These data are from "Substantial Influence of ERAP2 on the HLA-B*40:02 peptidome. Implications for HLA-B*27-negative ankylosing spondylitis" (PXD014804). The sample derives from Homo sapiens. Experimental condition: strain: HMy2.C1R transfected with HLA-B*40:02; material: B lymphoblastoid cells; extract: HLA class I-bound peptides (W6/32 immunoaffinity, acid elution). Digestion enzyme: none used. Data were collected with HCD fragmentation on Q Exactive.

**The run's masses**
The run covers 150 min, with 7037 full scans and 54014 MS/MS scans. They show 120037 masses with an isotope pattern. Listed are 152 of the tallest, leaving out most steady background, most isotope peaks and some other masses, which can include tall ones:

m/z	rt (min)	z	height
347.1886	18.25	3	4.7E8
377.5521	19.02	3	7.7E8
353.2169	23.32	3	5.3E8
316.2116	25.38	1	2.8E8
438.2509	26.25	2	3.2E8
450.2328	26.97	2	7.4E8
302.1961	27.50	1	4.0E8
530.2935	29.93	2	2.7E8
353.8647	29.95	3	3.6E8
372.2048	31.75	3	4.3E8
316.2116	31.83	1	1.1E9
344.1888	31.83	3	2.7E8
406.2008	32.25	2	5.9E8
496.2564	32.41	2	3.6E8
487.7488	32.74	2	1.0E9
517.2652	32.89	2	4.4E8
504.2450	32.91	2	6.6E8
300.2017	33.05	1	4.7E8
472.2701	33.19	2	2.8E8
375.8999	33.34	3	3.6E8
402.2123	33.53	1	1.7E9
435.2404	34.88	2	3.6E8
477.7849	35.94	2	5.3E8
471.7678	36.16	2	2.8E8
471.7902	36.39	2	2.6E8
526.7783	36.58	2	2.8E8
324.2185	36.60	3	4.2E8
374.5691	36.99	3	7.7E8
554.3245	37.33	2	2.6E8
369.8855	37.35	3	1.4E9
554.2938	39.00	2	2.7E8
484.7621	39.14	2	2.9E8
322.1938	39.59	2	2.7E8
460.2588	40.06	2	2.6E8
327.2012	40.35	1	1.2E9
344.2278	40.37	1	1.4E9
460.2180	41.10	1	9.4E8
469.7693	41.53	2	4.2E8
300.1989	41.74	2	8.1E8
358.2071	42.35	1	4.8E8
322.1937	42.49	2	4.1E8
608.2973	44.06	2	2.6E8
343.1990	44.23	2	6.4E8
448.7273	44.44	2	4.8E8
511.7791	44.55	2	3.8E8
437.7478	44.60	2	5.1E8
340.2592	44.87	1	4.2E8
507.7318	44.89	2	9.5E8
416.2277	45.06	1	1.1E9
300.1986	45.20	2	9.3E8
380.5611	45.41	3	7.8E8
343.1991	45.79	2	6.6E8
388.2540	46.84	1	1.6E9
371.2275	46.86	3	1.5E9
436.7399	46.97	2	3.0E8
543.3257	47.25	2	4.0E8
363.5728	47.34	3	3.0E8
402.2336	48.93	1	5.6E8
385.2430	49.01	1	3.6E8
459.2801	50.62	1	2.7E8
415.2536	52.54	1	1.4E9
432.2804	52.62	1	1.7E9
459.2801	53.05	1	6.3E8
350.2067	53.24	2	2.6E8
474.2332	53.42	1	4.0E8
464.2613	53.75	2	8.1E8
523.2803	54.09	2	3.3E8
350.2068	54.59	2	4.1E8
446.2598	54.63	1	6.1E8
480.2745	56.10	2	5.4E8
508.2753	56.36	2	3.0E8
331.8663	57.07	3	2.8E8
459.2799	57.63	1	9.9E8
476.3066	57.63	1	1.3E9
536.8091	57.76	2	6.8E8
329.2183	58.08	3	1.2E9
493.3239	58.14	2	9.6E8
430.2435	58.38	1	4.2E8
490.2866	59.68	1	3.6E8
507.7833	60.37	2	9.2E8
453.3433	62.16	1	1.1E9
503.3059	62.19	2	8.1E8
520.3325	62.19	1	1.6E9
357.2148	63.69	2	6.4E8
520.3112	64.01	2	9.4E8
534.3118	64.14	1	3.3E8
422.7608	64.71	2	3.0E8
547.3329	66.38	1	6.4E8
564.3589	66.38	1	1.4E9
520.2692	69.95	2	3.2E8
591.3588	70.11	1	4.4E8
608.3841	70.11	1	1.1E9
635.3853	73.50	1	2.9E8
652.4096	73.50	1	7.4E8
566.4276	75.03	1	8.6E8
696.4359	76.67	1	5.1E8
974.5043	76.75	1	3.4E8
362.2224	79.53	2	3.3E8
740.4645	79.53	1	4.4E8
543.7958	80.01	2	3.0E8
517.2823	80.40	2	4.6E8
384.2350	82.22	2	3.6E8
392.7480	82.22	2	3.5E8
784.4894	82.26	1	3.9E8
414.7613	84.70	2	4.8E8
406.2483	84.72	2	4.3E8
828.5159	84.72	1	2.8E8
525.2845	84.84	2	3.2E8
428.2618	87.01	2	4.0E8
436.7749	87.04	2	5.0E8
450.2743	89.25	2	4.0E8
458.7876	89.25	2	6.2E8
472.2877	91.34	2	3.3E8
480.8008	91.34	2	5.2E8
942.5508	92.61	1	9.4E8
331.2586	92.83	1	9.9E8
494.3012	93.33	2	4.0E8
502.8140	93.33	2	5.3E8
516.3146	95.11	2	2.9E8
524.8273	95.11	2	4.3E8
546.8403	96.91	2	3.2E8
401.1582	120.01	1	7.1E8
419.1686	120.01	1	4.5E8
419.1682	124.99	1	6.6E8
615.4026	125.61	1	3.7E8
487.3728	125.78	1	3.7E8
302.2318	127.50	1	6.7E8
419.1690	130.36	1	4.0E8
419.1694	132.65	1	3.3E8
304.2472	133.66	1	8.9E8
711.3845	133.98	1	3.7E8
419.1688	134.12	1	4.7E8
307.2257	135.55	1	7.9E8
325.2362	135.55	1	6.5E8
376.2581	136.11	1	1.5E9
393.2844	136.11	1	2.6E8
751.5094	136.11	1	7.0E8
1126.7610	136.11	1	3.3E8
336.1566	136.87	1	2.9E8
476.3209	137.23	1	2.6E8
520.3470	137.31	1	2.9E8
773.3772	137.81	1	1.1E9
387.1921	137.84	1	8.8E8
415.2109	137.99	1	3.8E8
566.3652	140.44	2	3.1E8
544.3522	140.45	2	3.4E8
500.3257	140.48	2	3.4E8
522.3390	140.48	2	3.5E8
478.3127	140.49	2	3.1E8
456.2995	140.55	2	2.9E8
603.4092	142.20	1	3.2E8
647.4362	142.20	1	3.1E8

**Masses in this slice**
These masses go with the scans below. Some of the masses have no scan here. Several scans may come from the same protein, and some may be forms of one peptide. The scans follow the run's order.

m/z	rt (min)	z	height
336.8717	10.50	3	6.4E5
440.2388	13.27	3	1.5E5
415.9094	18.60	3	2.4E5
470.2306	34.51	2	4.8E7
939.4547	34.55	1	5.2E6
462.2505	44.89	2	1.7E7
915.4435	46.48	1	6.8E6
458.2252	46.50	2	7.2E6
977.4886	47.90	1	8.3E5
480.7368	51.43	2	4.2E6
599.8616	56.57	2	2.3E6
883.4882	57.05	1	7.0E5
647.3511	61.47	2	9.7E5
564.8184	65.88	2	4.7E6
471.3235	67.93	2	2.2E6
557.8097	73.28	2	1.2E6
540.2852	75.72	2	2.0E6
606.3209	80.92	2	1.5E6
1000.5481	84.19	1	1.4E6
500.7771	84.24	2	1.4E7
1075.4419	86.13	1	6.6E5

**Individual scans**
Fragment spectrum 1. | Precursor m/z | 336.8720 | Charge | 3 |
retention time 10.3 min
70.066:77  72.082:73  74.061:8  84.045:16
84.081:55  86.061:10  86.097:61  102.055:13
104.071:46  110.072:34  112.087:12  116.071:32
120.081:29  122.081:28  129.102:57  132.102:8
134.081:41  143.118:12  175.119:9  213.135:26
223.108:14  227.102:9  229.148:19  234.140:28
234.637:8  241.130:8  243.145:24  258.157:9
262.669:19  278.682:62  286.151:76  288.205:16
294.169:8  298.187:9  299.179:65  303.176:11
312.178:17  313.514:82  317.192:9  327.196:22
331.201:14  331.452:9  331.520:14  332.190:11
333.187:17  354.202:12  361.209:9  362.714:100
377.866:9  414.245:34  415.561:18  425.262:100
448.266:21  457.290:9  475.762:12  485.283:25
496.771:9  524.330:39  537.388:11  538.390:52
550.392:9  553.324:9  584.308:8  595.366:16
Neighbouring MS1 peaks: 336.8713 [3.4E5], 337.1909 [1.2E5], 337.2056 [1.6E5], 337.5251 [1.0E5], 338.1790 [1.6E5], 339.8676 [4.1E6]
Fragment assignments:
* 132.102 = y1
* 288.205 = y2
* 425.262 = y3
* 213.135 = y3²⁺
* 524.330 = y4
* 262.669 = y4²⁺
* 595.366 = y5
* 298.187 = y5²⁺
* 286.151 = b2
* 414.245 = b3
* 485.283 = b4
* 243.145 = b4²⁺
* 361.209 = b6²⁺
* 234.140 = b4-H2O²⁺
* 258.157 = a2
* 457.290 = a4
* 331.201 = parent-NH3³⁺
* 72.082 = imm V
* 84.045 = imm E-H2O
* 84.081 = imm K-NH3
* 86.097 = imm L/I
* 102.055 = imm E
* 110.072 = imm H
* 112.087 = imm R-NH3
Best candidate: REKAVHRL, highly likely

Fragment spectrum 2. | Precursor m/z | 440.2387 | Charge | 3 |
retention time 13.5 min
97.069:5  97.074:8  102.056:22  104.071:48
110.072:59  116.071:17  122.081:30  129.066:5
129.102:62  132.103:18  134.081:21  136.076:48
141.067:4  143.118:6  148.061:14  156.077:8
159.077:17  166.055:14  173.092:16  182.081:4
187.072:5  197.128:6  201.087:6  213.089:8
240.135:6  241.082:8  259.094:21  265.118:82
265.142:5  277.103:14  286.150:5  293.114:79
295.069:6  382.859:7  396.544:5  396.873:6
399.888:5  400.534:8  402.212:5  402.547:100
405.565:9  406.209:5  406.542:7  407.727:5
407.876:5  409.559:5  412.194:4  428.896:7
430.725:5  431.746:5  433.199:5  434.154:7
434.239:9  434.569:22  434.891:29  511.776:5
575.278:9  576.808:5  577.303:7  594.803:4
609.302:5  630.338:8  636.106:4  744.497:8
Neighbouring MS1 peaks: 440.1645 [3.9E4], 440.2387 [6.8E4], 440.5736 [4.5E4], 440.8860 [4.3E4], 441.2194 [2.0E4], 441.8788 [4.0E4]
Fragment assignments: nothing assigned
Best candidate: unidentified

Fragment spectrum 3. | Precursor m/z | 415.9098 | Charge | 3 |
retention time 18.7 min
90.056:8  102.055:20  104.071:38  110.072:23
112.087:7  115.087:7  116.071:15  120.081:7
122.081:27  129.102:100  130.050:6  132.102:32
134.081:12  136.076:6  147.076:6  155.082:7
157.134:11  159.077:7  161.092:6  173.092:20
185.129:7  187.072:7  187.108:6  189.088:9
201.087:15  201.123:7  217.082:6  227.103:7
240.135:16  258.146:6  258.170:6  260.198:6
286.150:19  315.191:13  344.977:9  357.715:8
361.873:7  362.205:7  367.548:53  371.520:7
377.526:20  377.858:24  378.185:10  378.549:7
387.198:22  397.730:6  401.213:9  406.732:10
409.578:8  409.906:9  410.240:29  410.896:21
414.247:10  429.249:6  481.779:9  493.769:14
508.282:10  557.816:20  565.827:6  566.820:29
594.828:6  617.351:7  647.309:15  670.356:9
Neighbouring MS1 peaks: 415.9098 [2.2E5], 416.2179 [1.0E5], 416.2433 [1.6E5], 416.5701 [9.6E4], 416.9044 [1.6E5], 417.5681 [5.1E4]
Fragment assignments:
* 132.102 = y1
* 260.198 = y2
* 617.351 = y5
* 286.150 = b2
* 414.247 = b3
* 315.191 = b5²⁺
* 429.249 = b7²⁺
* 493.769 = b8²⁺
* 557.816 = b9²⁺
* 409.906 = parent-H2O³⁺
* 410.240 = parent-NH3³⁺
* 102.055 = imm E
* 112.087 = imm R-NH3
Best candidate: REKSKVEEKL, almost certain

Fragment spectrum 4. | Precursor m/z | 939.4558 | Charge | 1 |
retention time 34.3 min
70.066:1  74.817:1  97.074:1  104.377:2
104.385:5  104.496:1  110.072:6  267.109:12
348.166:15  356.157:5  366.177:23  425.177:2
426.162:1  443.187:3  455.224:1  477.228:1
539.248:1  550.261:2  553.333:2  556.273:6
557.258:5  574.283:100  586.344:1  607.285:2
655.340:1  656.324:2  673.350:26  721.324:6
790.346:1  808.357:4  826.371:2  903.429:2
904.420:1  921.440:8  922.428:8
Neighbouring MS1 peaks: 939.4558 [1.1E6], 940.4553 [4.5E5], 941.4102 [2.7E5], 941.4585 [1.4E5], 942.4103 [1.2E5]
Fragment assignments:
* 477.228 = y5
* 574.283 = y6
* 673.350 = y7
* 267.109 = b2
* 366.177 = b3
* 550.261 = b5
* 607.285 = b6
* 721.324 = b7
* 808.357 = b8
* 556.273 = y6-H2O
* 557.258 = y6-NH3
* 655.340 = y7-H2O
* 656.324 = y7-NH3
* 790.346 = b8-H2O
* 921.440 = parent-H2O
* 922.428 = parent-NH3
* 356.157 = internal-PSGN
* 443.187 = internal-PSGNS
* 70.066 = imm P
* 110.072 = imm H
Best candidate: HEVPSGNSL, almost certain

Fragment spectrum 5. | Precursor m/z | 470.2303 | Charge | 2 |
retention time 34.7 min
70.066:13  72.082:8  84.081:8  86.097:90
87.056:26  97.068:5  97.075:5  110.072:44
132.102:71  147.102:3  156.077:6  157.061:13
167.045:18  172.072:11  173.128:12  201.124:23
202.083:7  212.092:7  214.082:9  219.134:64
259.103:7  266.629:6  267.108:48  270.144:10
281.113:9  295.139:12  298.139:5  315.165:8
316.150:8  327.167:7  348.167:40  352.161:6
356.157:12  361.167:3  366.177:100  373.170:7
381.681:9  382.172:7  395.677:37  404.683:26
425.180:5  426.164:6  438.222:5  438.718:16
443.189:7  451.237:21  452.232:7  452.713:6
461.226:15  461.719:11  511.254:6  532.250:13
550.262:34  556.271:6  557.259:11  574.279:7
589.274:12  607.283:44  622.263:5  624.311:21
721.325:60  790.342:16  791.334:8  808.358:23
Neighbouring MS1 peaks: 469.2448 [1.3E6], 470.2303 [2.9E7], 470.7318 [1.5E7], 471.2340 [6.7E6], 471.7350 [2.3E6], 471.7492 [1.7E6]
Same neutral mass as scan 4, at another charge and at about the same time. The peaks in common include scan 4's b2, b3, b5, b6, b7, b8 and y6.
Fragment assignments:
* 132.102 = y1
* 219.134 = y2
* 574.279 = y6
* 267.108 = b2
* 366.177 = b3
* 550.262 = b5
* 607.283 = b6
* 721.325 = b7
* 361.167 = b7²⁺
* 808.358 = b8
* 404.683 = b8²⁺
* 201.124 = y2-H2O
* 315.165 = y3-H2O
* 316.150 = y3-NH3
* 373.170 = y4-NH3
* 556.271 = y6-H2O
* 557.259 = y6-NH3
* 348.167 = b3-H2O
* 532.250 = b5-H2O
* 266.629 = b5-H2O²⁺
* 589.274 = b6-H2O
* 295.139 = b6-H2O²⁺
* 352.161 = b7-H2O²⁺
* 790.342 = b8-H2O
* 791.334 = b8-NH3
* 395.677 = b8-H2O²⁺
* 461.226 = parent-H2O²⁺
* 461.719 = parent-NH3²⁺
* 172.072 = internal-GN
* 202.083 = internal-NS
* 259.103 = internal-SGN
* 356.157 = internal-PSGN
* 443.189 = internal-PSGNS
* 70.066 = imm P
* 72.082 = imm V
* 86.097 = imm L/I
* 87.056 = imm N
* 110.072 = imm H
Best candidate: HEVPSGNSL, almost certain

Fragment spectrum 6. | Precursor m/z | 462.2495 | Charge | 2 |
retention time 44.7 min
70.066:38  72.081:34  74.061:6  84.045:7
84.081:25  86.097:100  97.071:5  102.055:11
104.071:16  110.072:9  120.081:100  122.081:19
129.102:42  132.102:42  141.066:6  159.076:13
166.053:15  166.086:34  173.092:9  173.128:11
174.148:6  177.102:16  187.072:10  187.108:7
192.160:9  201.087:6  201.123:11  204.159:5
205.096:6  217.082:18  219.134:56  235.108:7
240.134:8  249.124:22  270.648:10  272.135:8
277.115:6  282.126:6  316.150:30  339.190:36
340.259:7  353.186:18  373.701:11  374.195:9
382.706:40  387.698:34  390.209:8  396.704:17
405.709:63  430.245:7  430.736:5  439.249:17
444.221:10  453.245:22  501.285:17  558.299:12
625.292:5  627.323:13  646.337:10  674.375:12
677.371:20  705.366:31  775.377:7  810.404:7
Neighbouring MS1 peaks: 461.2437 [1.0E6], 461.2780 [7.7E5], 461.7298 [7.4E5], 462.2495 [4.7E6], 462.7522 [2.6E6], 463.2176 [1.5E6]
Fragment assignments:
* 132.102 = y1
* 219.134 = y2
* 272.135 = b2
* 558.299 = b5
* 705.366 = b6
* 353.186 = b6²⁺
* 396.704 = b7²⁺
* 201.123 = y2-H2O
* 270.648 = b5-H2O²⁺
* 775.377 = b7-NH3
* 387.698 = b7-H2O²⁺
* 677.371 = a6
* 453.245 = parent-H2O²⁺
* 74.061 = imm T
* 84.081 = imm K-NH3
* 86.097 = imm L/I
* 120.081 = imm F
Best candidate: RDTKGFSL, almost certain

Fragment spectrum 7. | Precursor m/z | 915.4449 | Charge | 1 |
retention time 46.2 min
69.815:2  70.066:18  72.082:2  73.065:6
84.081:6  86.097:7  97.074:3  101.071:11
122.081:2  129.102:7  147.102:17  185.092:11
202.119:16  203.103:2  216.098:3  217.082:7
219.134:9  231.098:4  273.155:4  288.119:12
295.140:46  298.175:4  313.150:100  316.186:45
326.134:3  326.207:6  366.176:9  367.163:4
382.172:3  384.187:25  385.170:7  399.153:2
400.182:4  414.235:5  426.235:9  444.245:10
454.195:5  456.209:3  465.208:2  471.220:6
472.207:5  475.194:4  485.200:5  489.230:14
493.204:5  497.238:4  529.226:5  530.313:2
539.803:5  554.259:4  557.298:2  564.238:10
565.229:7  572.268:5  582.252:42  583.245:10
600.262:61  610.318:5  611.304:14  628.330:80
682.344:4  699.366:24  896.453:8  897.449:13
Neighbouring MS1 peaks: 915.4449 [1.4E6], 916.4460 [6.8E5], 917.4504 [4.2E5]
Fragment assignments:
* 219.134 = y2
* 316.186 = y3
* 444.245 = y4
* 628.330 = y6
* 699.366 = y7
* 217.082 = b2
* 288.119 = b3
* 385.170 = b4
* 472.207 = b5
* 600.262 = b6
* 298.175 = y3-H2O
* 426.235 = y4-H2O
* 610.318 = y6-H2O
* 611.304 = y6-NH3
* 682.344 = y7-NH3
* 367.163 = b4-H2O
* 454.195 = b5-H2O
* 582.252 = b6-H2O
* 572.268 = a6
* 185.092 = internal-PS
* 216.098 = internal-SQ
* 295.140 = internal-PSQ-H2O
* 313.150 = internal-PSQ
* 384.187 = internal-APSQ
* 400.182 = internal-SQPS
* 497.238 = internal-PSQPS
* 70.066 = imm P
* 86.097 = imm L/I
* 101.071 = imm Q
Best candidate: SEAPSQPSL, almost certain

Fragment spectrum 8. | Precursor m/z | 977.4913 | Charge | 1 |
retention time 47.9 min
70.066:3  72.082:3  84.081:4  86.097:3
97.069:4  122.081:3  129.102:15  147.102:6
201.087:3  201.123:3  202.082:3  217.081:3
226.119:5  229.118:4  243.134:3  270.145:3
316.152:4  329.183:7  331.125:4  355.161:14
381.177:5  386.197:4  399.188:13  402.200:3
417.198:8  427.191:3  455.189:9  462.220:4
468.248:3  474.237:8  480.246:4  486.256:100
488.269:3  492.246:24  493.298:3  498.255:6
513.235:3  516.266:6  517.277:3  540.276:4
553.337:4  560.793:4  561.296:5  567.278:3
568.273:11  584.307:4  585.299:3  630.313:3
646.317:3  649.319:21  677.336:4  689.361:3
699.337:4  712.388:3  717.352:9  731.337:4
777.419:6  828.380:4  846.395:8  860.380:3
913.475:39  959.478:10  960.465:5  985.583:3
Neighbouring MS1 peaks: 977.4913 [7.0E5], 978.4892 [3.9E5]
Fragment assignments:
* 486.256 = y5
* 649.319 = y6
* 777.419 = y7
* 201.087 = b2
* 329.183 = b3
* 492.246 = b4
* 646.317 = b6
* 717.352 = b7
* 846.395 = b8
* 243.134 = y2-H2O
* 468.248 = y5-H2O
* 474.237 = b4-H2O
* 699.337 = b7-H2O
* 828.380 = b8-H2O
* 689.361 = a7
* 959.478 = parent-H2O
* 960.465 = parent-NH3
* 226.119 = internal-PGA
* 355.161 = internal-PGAE
* 70.066 = imm P
* 84.081 = imm K-NH3
* 86.097 = imm L/I
Best candidate: AEKYPGAEL, almost certain

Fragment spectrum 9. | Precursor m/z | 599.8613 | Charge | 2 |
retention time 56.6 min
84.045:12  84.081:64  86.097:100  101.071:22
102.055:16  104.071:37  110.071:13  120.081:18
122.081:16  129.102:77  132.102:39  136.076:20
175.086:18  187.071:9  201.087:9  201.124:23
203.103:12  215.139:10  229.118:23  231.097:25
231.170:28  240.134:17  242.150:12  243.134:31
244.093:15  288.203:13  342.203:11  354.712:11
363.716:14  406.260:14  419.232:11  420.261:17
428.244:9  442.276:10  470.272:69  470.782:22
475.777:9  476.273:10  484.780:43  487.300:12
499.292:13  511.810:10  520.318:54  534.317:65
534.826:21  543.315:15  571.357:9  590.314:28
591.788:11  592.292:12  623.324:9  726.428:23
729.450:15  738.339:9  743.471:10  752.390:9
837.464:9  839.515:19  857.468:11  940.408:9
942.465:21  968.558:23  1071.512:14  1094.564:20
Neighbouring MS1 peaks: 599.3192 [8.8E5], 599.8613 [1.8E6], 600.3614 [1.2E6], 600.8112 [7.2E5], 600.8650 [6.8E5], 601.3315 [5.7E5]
Fragment assignments:
* 132.102 = y1
* 231.170 = y2
* 729.450 = y6
* 470.272 = b4
* 726.428 = b6
* 363.716 = b6²⁺
* 839.515 = b7
* 420.261 = b7²⁺
* 968.558 = b8
* 484.780 = b8²⁺
* 534.317 = b9²⁺
* 342.203 = y3-H2O
* 354.712 = b6-H2O²⁺
* 475.777 = b8-H2O²⁺
* 476.273 = b8-NH3²⁺
* 442.276 = a4
* 84.045 = imm E-H2O
* 84.081 = imm K-NH3
* 86.097 = imm L/I
* 101.071 = imm Q
* 102.055 = imm E
Best candidate: REAIKQIEVL, almost certain

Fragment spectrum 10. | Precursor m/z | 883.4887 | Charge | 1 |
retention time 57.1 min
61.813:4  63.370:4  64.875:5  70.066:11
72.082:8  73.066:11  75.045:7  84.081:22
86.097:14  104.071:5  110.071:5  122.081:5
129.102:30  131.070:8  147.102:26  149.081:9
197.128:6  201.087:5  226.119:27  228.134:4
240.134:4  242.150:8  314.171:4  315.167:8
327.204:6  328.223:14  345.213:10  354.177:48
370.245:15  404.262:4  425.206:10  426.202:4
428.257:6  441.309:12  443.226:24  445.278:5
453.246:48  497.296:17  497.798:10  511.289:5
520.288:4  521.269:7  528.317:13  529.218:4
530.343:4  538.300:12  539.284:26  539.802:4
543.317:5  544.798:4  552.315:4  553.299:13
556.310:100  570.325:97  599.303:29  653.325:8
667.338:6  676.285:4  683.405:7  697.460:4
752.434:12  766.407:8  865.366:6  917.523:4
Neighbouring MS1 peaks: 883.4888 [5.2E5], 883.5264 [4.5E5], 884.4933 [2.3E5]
Fragment assignments:
* 345.213 = y3
* 570.325 = y5
* 683.405 = y6
* 201.087 = b2
* 314.171 = b3
* 539.284 = b5
* 667.338 = b6
* 766.407 = b7
* 327.204 = y3-H2O
* 553.299 = y5-NH3
* 521.269 = b5-H2O
* 511.289 = a5
* 354.177 = internal-PQQ
* 453.246 = internal-PQQV
* 70.066 = imm P
* 72.082 = imm V
* 86.097 = imm L/I
Best candidate: AELPQQVV, more likely than not; else AEIPQQVV, less likely
These differ only by I and L, which have the same mass.
Likely interfering peptide: GEKQLPVL, 1+, precursor 883.53. Ions: b3 315.167, y3 328.223, y4 441.309, b4 443.226, b5 556.310, y6 697.460, b7 752.434

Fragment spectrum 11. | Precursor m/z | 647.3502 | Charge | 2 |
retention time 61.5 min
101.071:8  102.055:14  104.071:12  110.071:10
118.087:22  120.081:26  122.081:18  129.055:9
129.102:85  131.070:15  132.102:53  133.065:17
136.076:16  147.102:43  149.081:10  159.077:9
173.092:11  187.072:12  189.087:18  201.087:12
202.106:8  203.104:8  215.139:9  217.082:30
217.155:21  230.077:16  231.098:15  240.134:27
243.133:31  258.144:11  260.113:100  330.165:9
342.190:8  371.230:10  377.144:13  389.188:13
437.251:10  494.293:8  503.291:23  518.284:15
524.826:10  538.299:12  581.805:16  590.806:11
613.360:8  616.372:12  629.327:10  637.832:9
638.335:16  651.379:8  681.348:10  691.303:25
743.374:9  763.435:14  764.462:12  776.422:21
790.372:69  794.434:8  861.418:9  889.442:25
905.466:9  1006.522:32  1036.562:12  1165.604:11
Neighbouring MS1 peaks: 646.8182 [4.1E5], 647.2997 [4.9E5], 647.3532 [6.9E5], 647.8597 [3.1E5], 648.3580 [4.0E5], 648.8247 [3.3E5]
Fragment assignments:
* 132.102 = y1
* 518.284 = y4
* 681.348 = y5
* 794.434 = y6
* 1036.562 = y8
* 1165.604 = y9
* 258.144 = b2
* 371.230 = b3
* 613.360 = b5
* 776.422 = b6
* 581.805 = b9²⁺
* 243.133 = y2-H2O
* 905.466 = y7-H2O
* 240.134 = b2-H2O
* 102.055 = imm E
* 136.076 = imm Y
Best candidate: KELELYKEEL, almost certain

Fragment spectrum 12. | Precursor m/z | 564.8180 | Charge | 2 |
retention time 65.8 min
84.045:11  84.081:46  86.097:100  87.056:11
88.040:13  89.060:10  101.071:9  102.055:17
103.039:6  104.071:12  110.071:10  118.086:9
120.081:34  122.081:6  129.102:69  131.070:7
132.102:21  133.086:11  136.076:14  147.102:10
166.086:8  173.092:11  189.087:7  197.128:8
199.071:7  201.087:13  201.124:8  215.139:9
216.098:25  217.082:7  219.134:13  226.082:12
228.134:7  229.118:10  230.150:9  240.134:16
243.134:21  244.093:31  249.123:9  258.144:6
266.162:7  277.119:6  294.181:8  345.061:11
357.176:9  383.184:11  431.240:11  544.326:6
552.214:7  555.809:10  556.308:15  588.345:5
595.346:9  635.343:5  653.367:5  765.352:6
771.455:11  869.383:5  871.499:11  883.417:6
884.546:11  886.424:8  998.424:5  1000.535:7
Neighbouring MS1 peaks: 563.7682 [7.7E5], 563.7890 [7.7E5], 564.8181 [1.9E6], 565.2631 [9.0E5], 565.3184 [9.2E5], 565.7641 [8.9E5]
Fragment assignments:
* 132.102 = y1
* 219.134 = y2
* 595.346 = y5
* 871.499 = y7
* 1000.535 = y8
* 258.144 = b2
* 635.343 = b5
* 201.124 = y2-H2O
* 240.134 = b2-H2O
* 230.150 = a2
* 555.809 = parent-H2O²⁺
* 556.308 = parent-NH3²⁺
* 84.045 = imm E-H2O
* 84.081 = imm K-NH3
* 86.097 = imm L/I
* 102.055 = imm E
* 120.081 = imm F
* 136.076 = imm Y
Best candidate: KEYITKFSL, almost certain

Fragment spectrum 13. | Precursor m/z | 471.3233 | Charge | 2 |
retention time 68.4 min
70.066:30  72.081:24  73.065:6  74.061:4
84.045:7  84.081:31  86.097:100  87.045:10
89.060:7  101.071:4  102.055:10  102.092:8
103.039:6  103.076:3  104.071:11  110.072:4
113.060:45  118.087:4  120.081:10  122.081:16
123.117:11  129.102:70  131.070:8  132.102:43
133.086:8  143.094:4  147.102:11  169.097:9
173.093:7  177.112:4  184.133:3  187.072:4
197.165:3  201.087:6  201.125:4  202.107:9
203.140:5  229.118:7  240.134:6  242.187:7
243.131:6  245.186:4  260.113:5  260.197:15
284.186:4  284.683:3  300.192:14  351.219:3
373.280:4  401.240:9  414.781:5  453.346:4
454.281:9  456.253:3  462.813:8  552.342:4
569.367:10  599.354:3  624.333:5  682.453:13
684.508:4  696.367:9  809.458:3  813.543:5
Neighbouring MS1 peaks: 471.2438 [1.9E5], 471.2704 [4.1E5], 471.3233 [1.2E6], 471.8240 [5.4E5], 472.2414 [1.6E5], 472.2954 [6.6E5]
Fragment assignments:
* 132.102 = y1
* 260.197 = y2
* 373.280 = y3
* 684.508 = y6
* 813.543 = y7
* 569.367 = b5
* 682.453 = b6
* 242.187 = y2-H2O
* 240.134 = b2-H2O
* 552.342 = b5-NH3
* 462.813 = parent-NH3²⁺
* 72.081 = imm V
* 84.045 = imm E-H2O
* 84.081 = imm K-NH3
* 86.097 = imm L/I
* 102.055 = imm E
Best candidate: KEVLVIKL, almost certain

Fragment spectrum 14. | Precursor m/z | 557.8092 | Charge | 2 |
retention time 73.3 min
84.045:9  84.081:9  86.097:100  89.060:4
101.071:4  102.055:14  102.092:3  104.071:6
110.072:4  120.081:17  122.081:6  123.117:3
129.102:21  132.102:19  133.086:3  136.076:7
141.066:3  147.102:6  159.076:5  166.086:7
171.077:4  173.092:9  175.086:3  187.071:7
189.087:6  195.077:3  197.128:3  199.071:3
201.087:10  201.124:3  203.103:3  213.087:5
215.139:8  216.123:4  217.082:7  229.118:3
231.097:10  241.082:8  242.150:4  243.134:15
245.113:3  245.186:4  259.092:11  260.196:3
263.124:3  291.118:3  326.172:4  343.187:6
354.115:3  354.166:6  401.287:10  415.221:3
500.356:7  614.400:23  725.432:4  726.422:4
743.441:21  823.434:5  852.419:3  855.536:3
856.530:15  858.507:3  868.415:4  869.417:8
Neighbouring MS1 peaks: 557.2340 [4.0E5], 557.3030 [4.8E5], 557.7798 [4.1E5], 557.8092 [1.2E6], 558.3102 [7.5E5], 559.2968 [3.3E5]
Fragment assignments:
* 132.102 = y1
* 245.186 = y2
* 401.287 = y3
* 500.356 = y4
* 614.400 = y5
* 743.441 = y6
* 856.530 = y7
* 259.092 = b2
* 725.432 = y6-H2O
* 726.422 = y6-NH3
* 241.082 = b2-H2O
* 354.166 = b3-H2O
* 852.419 = b7-H2O
* 102.055 = a1
* 231.097 = a2
* 215.139 = internal-EL-CO
* 243.134 = internal-EL
* 84.045 = imm E-H2O
* 86.097 = imm L/I
Best candidate: EELENVRIL, almost certain

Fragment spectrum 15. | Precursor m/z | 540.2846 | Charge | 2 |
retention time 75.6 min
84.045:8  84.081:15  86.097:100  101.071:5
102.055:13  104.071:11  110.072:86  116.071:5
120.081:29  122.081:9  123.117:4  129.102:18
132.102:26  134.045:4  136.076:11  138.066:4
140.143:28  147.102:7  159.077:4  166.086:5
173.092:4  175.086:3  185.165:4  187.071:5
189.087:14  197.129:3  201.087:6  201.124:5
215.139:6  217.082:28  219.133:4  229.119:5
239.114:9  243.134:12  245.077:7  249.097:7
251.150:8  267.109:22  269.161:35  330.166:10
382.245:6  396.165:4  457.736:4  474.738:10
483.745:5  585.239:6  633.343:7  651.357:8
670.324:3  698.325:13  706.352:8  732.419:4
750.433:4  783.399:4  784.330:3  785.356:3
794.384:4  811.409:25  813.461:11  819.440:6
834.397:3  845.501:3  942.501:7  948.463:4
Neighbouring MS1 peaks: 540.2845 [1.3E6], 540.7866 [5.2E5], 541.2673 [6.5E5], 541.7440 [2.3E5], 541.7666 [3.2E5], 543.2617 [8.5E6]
Fragment assignments:
* 132.102 = y1
* 269.161 = y2
* 382.245 = y3
* 813.461 = y7
* 942.501 = y8
* 267.109 = b2
* 585.239 = b5
* 698.325 = b6
* 811.409 = b7
* 948.463 = b8
* 474.738 = b8²⁺
* 251.150 = y2-H2O
* 249.097 = b2-H2O
* 396.165 = b3-H2O
* 794.384 = b7-NH3
* 239.114 = a2
* 84.045 = imm E-H2O
* 86.097 = imm L/I
* 102.055 = imm E
* 110.072 = imm H
* 120.081 = imm F
Best candidate: HEFGNILHL, almost certain

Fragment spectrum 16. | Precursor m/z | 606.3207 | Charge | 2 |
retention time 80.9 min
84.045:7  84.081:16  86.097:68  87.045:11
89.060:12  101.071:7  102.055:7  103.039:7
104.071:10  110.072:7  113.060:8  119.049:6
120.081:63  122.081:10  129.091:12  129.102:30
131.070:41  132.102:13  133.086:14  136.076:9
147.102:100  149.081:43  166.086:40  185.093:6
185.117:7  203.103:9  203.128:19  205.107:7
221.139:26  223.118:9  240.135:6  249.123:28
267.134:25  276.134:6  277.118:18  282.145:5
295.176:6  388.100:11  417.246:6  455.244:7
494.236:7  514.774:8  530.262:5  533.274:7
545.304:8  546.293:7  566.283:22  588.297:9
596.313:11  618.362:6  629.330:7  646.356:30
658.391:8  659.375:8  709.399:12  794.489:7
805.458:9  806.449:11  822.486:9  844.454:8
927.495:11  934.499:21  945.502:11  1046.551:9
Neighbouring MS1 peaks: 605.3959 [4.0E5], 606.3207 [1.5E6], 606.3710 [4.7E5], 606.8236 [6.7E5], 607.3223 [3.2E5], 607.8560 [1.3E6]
Fragment assignments:
* 166.086 = y1
* 267.134 = y2
* 566.283 = y5
* 533.274 = b4
* 646.356 = b5
* 844.454 = b7
* 945.502 = b8
* 1046.551 = b9
* 249.123 = y2-H2O
* 240.135 = b2-H2O
* 629.330 = b5-NH3
* 927.495 = b8-H2O
* 514.774 = b9-H2O²⁺
* 618.362 = a5
* 84.045 = imm E-H2O
* 84.081 = imm K-NH3
* 86.097 = imm L/I
* 101.071 = imm Q
* 102.055 = imm E
* 120.081 = imm F
Best candidate: KEFQLPTTTF, almost certain

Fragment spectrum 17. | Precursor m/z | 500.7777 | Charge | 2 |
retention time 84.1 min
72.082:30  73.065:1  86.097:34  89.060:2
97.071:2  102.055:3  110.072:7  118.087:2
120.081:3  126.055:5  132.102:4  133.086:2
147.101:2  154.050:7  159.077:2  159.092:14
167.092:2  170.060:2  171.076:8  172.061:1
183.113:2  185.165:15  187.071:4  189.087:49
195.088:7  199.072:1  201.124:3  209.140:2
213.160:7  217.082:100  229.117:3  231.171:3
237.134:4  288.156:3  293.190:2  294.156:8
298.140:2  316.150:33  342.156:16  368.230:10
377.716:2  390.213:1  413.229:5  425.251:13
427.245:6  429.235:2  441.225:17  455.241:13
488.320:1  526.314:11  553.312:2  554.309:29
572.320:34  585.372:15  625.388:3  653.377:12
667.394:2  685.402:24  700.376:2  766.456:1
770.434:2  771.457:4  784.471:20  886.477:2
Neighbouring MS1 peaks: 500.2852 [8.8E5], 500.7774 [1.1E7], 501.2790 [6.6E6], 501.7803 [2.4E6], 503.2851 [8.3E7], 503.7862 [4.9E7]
Fragment assignments:
* 132.102 = y1
* 231.171 = y2
* 368.230 = y3
* 425.251 = y4
* 572.320 = y5
* 685.402 = y6
* 784.471 = y7
* 217.082 = b2
* 316.150 = b3
* 429.235 = b4
* 213.160 = y2-H2O
* 199.072 = b2-H2O
* 298.140 = b3-H2O
* 189.087 = a2
* 288.156 = a3
* 167.092 = internal-GH-CO
* 195.088 = internal-GH
* 201.124 = internal-EV-CO
* 209.140 = internal-HV-CO
* 229.117 = internal-EV
* 237.134 = internal-HV
* 294.156 = internal-GHV
* 342.156 = internal-FGH
* 441.225 = internal-FGHV
* 455.241 = internal-IFGH
* 72.082 = imm V
* 86.097 = imm L/I
* 102.055 = imm E
* 110.072 = imm H
* 120.081 = imm F
Best candidate: SEVIFGHVL, almost certain

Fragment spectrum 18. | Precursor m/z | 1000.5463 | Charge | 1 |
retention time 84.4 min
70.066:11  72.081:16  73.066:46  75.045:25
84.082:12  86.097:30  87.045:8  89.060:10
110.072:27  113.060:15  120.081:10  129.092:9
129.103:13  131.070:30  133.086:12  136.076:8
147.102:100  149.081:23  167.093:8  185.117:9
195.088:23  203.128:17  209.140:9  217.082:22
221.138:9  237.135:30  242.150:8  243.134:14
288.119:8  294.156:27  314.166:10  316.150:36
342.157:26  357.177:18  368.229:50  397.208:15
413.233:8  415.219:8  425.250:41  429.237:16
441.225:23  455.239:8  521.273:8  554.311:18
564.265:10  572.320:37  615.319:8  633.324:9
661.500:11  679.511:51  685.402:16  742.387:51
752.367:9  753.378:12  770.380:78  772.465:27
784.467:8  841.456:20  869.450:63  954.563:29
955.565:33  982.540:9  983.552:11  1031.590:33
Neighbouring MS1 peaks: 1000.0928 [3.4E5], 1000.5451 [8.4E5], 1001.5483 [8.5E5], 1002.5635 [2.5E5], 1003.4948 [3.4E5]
The same neutral mass as scan 17, at another charge and at about the same time. Shared peaks include scan 17's b2, b3, b4, y3, y4, y5, y6 and y7.
Fragment assignments:
* 368.229 = y3
* 425.250 = y4
* 572.320 = y5
* 685.402 = y6
* 784.467 = y7
* 217.082 = b2
* 316.150 = b3
* 429.237 = b4
* 633.324 = b6
* 770.380 = b7
* 869.450 = b8
* 615.319 = b6-H2O
* 752.367 = b7-H2O
* 742.387 = a7
* 841.456 = a8
* 982.540 = parent-H2O
* 294.156 = internal-GHV
* 342.157 = internal-FGH
* 441.225 = internal-FGHV
* 455.239 = internal-IFGH
* 72.081 = imm V
* 86.097 = imm L/I
* 110.072 = imm H
* 120.081 = imm F
* 983.552 = parent-H2O 13C
Best candidate: SEVIFGHVL, almost certain

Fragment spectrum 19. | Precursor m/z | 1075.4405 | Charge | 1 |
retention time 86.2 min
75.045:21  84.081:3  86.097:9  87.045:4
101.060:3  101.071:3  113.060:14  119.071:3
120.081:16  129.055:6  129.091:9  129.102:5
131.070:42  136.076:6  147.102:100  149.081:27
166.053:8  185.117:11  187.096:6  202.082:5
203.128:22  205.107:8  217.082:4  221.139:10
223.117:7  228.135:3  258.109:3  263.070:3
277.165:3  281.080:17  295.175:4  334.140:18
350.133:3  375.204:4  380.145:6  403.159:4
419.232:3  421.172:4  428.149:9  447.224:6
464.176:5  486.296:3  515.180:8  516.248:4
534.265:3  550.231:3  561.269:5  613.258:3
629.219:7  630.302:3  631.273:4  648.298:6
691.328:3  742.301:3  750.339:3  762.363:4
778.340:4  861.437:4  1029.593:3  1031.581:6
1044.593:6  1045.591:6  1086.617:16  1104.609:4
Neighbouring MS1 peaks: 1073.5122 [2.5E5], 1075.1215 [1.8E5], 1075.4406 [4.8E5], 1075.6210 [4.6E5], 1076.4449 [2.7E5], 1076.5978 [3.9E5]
Fragment assignments:
* 166.053 = y1
* 281.080 = y2
* 428.149 = y3
* 515.180 = y4
* 629.219 = y5
* 742.301 = y6
* 334.140 = b3
* 447.224 = b4
* 561.269 = b5
* 648.298 = b6
* 217.082 = y2-CH4SO
* 263.070 = y2-H2O
* 631.273 = b6-NH3
* 778.340 = b7-NH3
* 419.232 = a4
* 350.133 = internal-SFD
* 375.204 = internal-FLN
* 464.176 = internal-NSFD
* 86.097 = imm L/I
* 120.081 = imm F
Best candidate: ADFLNSFDM(ox), almost certain

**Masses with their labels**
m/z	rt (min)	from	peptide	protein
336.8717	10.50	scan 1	REKAVHRL	NOP53
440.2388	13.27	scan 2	unlabelled	-
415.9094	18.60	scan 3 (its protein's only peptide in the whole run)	REKSKVEEKL	FHAD1 (rests on one peptide)
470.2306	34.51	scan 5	HEVPSGNSL	SH3KBP1
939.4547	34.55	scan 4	HEVPSGNSL	SH3KBP1
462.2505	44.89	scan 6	RDTKGFSL	DSN1
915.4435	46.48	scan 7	SEAPSQPSL	IGHMBP2
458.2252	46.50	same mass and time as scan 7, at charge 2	SEAPSQPSL	IGHMBP2
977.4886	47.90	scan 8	AEKYPGAEL	OGDHL
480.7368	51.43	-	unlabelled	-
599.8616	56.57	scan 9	REAIKQIEVL	PLEKHM2
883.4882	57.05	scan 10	AELPQQVV (I or L uncertain)	CPNE2 (or a close relative)
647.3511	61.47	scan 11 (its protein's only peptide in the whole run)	KELELYKEEL	GTPBP10 (rests on one peptide)
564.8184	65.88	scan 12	KEYITKFSL	DSN1
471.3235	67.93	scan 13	KEVLVIKL	SMARCAD1
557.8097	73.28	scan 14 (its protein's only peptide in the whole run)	EELENVRIL	FBXO22 (rests on one peptide)
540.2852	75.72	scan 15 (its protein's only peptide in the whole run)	HEFGNILHL	ZNF182 (rests on one peptide)
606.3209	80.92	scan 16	KEFQLPTTTF	OGDHL
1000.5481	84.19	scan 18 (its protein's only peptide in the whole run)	SEVIFGHVL	ACAT2 (rests on one peptide)
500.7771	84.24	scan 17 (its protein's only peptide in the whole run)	SEVIFGHVL	ACAT2 (rests on one peptide)
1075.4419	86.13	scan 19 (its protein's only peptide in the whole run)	ADFLNSFDM(ox)	BRK1 (rests on one peptide)

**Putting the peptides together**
- Scans 6 and 12: 2 peptides of Kinetochore-associated protein DSN1 homolog (DSN1, Q9H410). These scans cover residues 154-161 and 212-220 of its 356 residues.
- Scans 8 and 16: 2 peptides of 2-oxoglutarate dehydrogenase-like, mitochondrial (OGDHL, Q9ULD0). These scans cover residues 171-180 and 931-939 of its 1010 residues.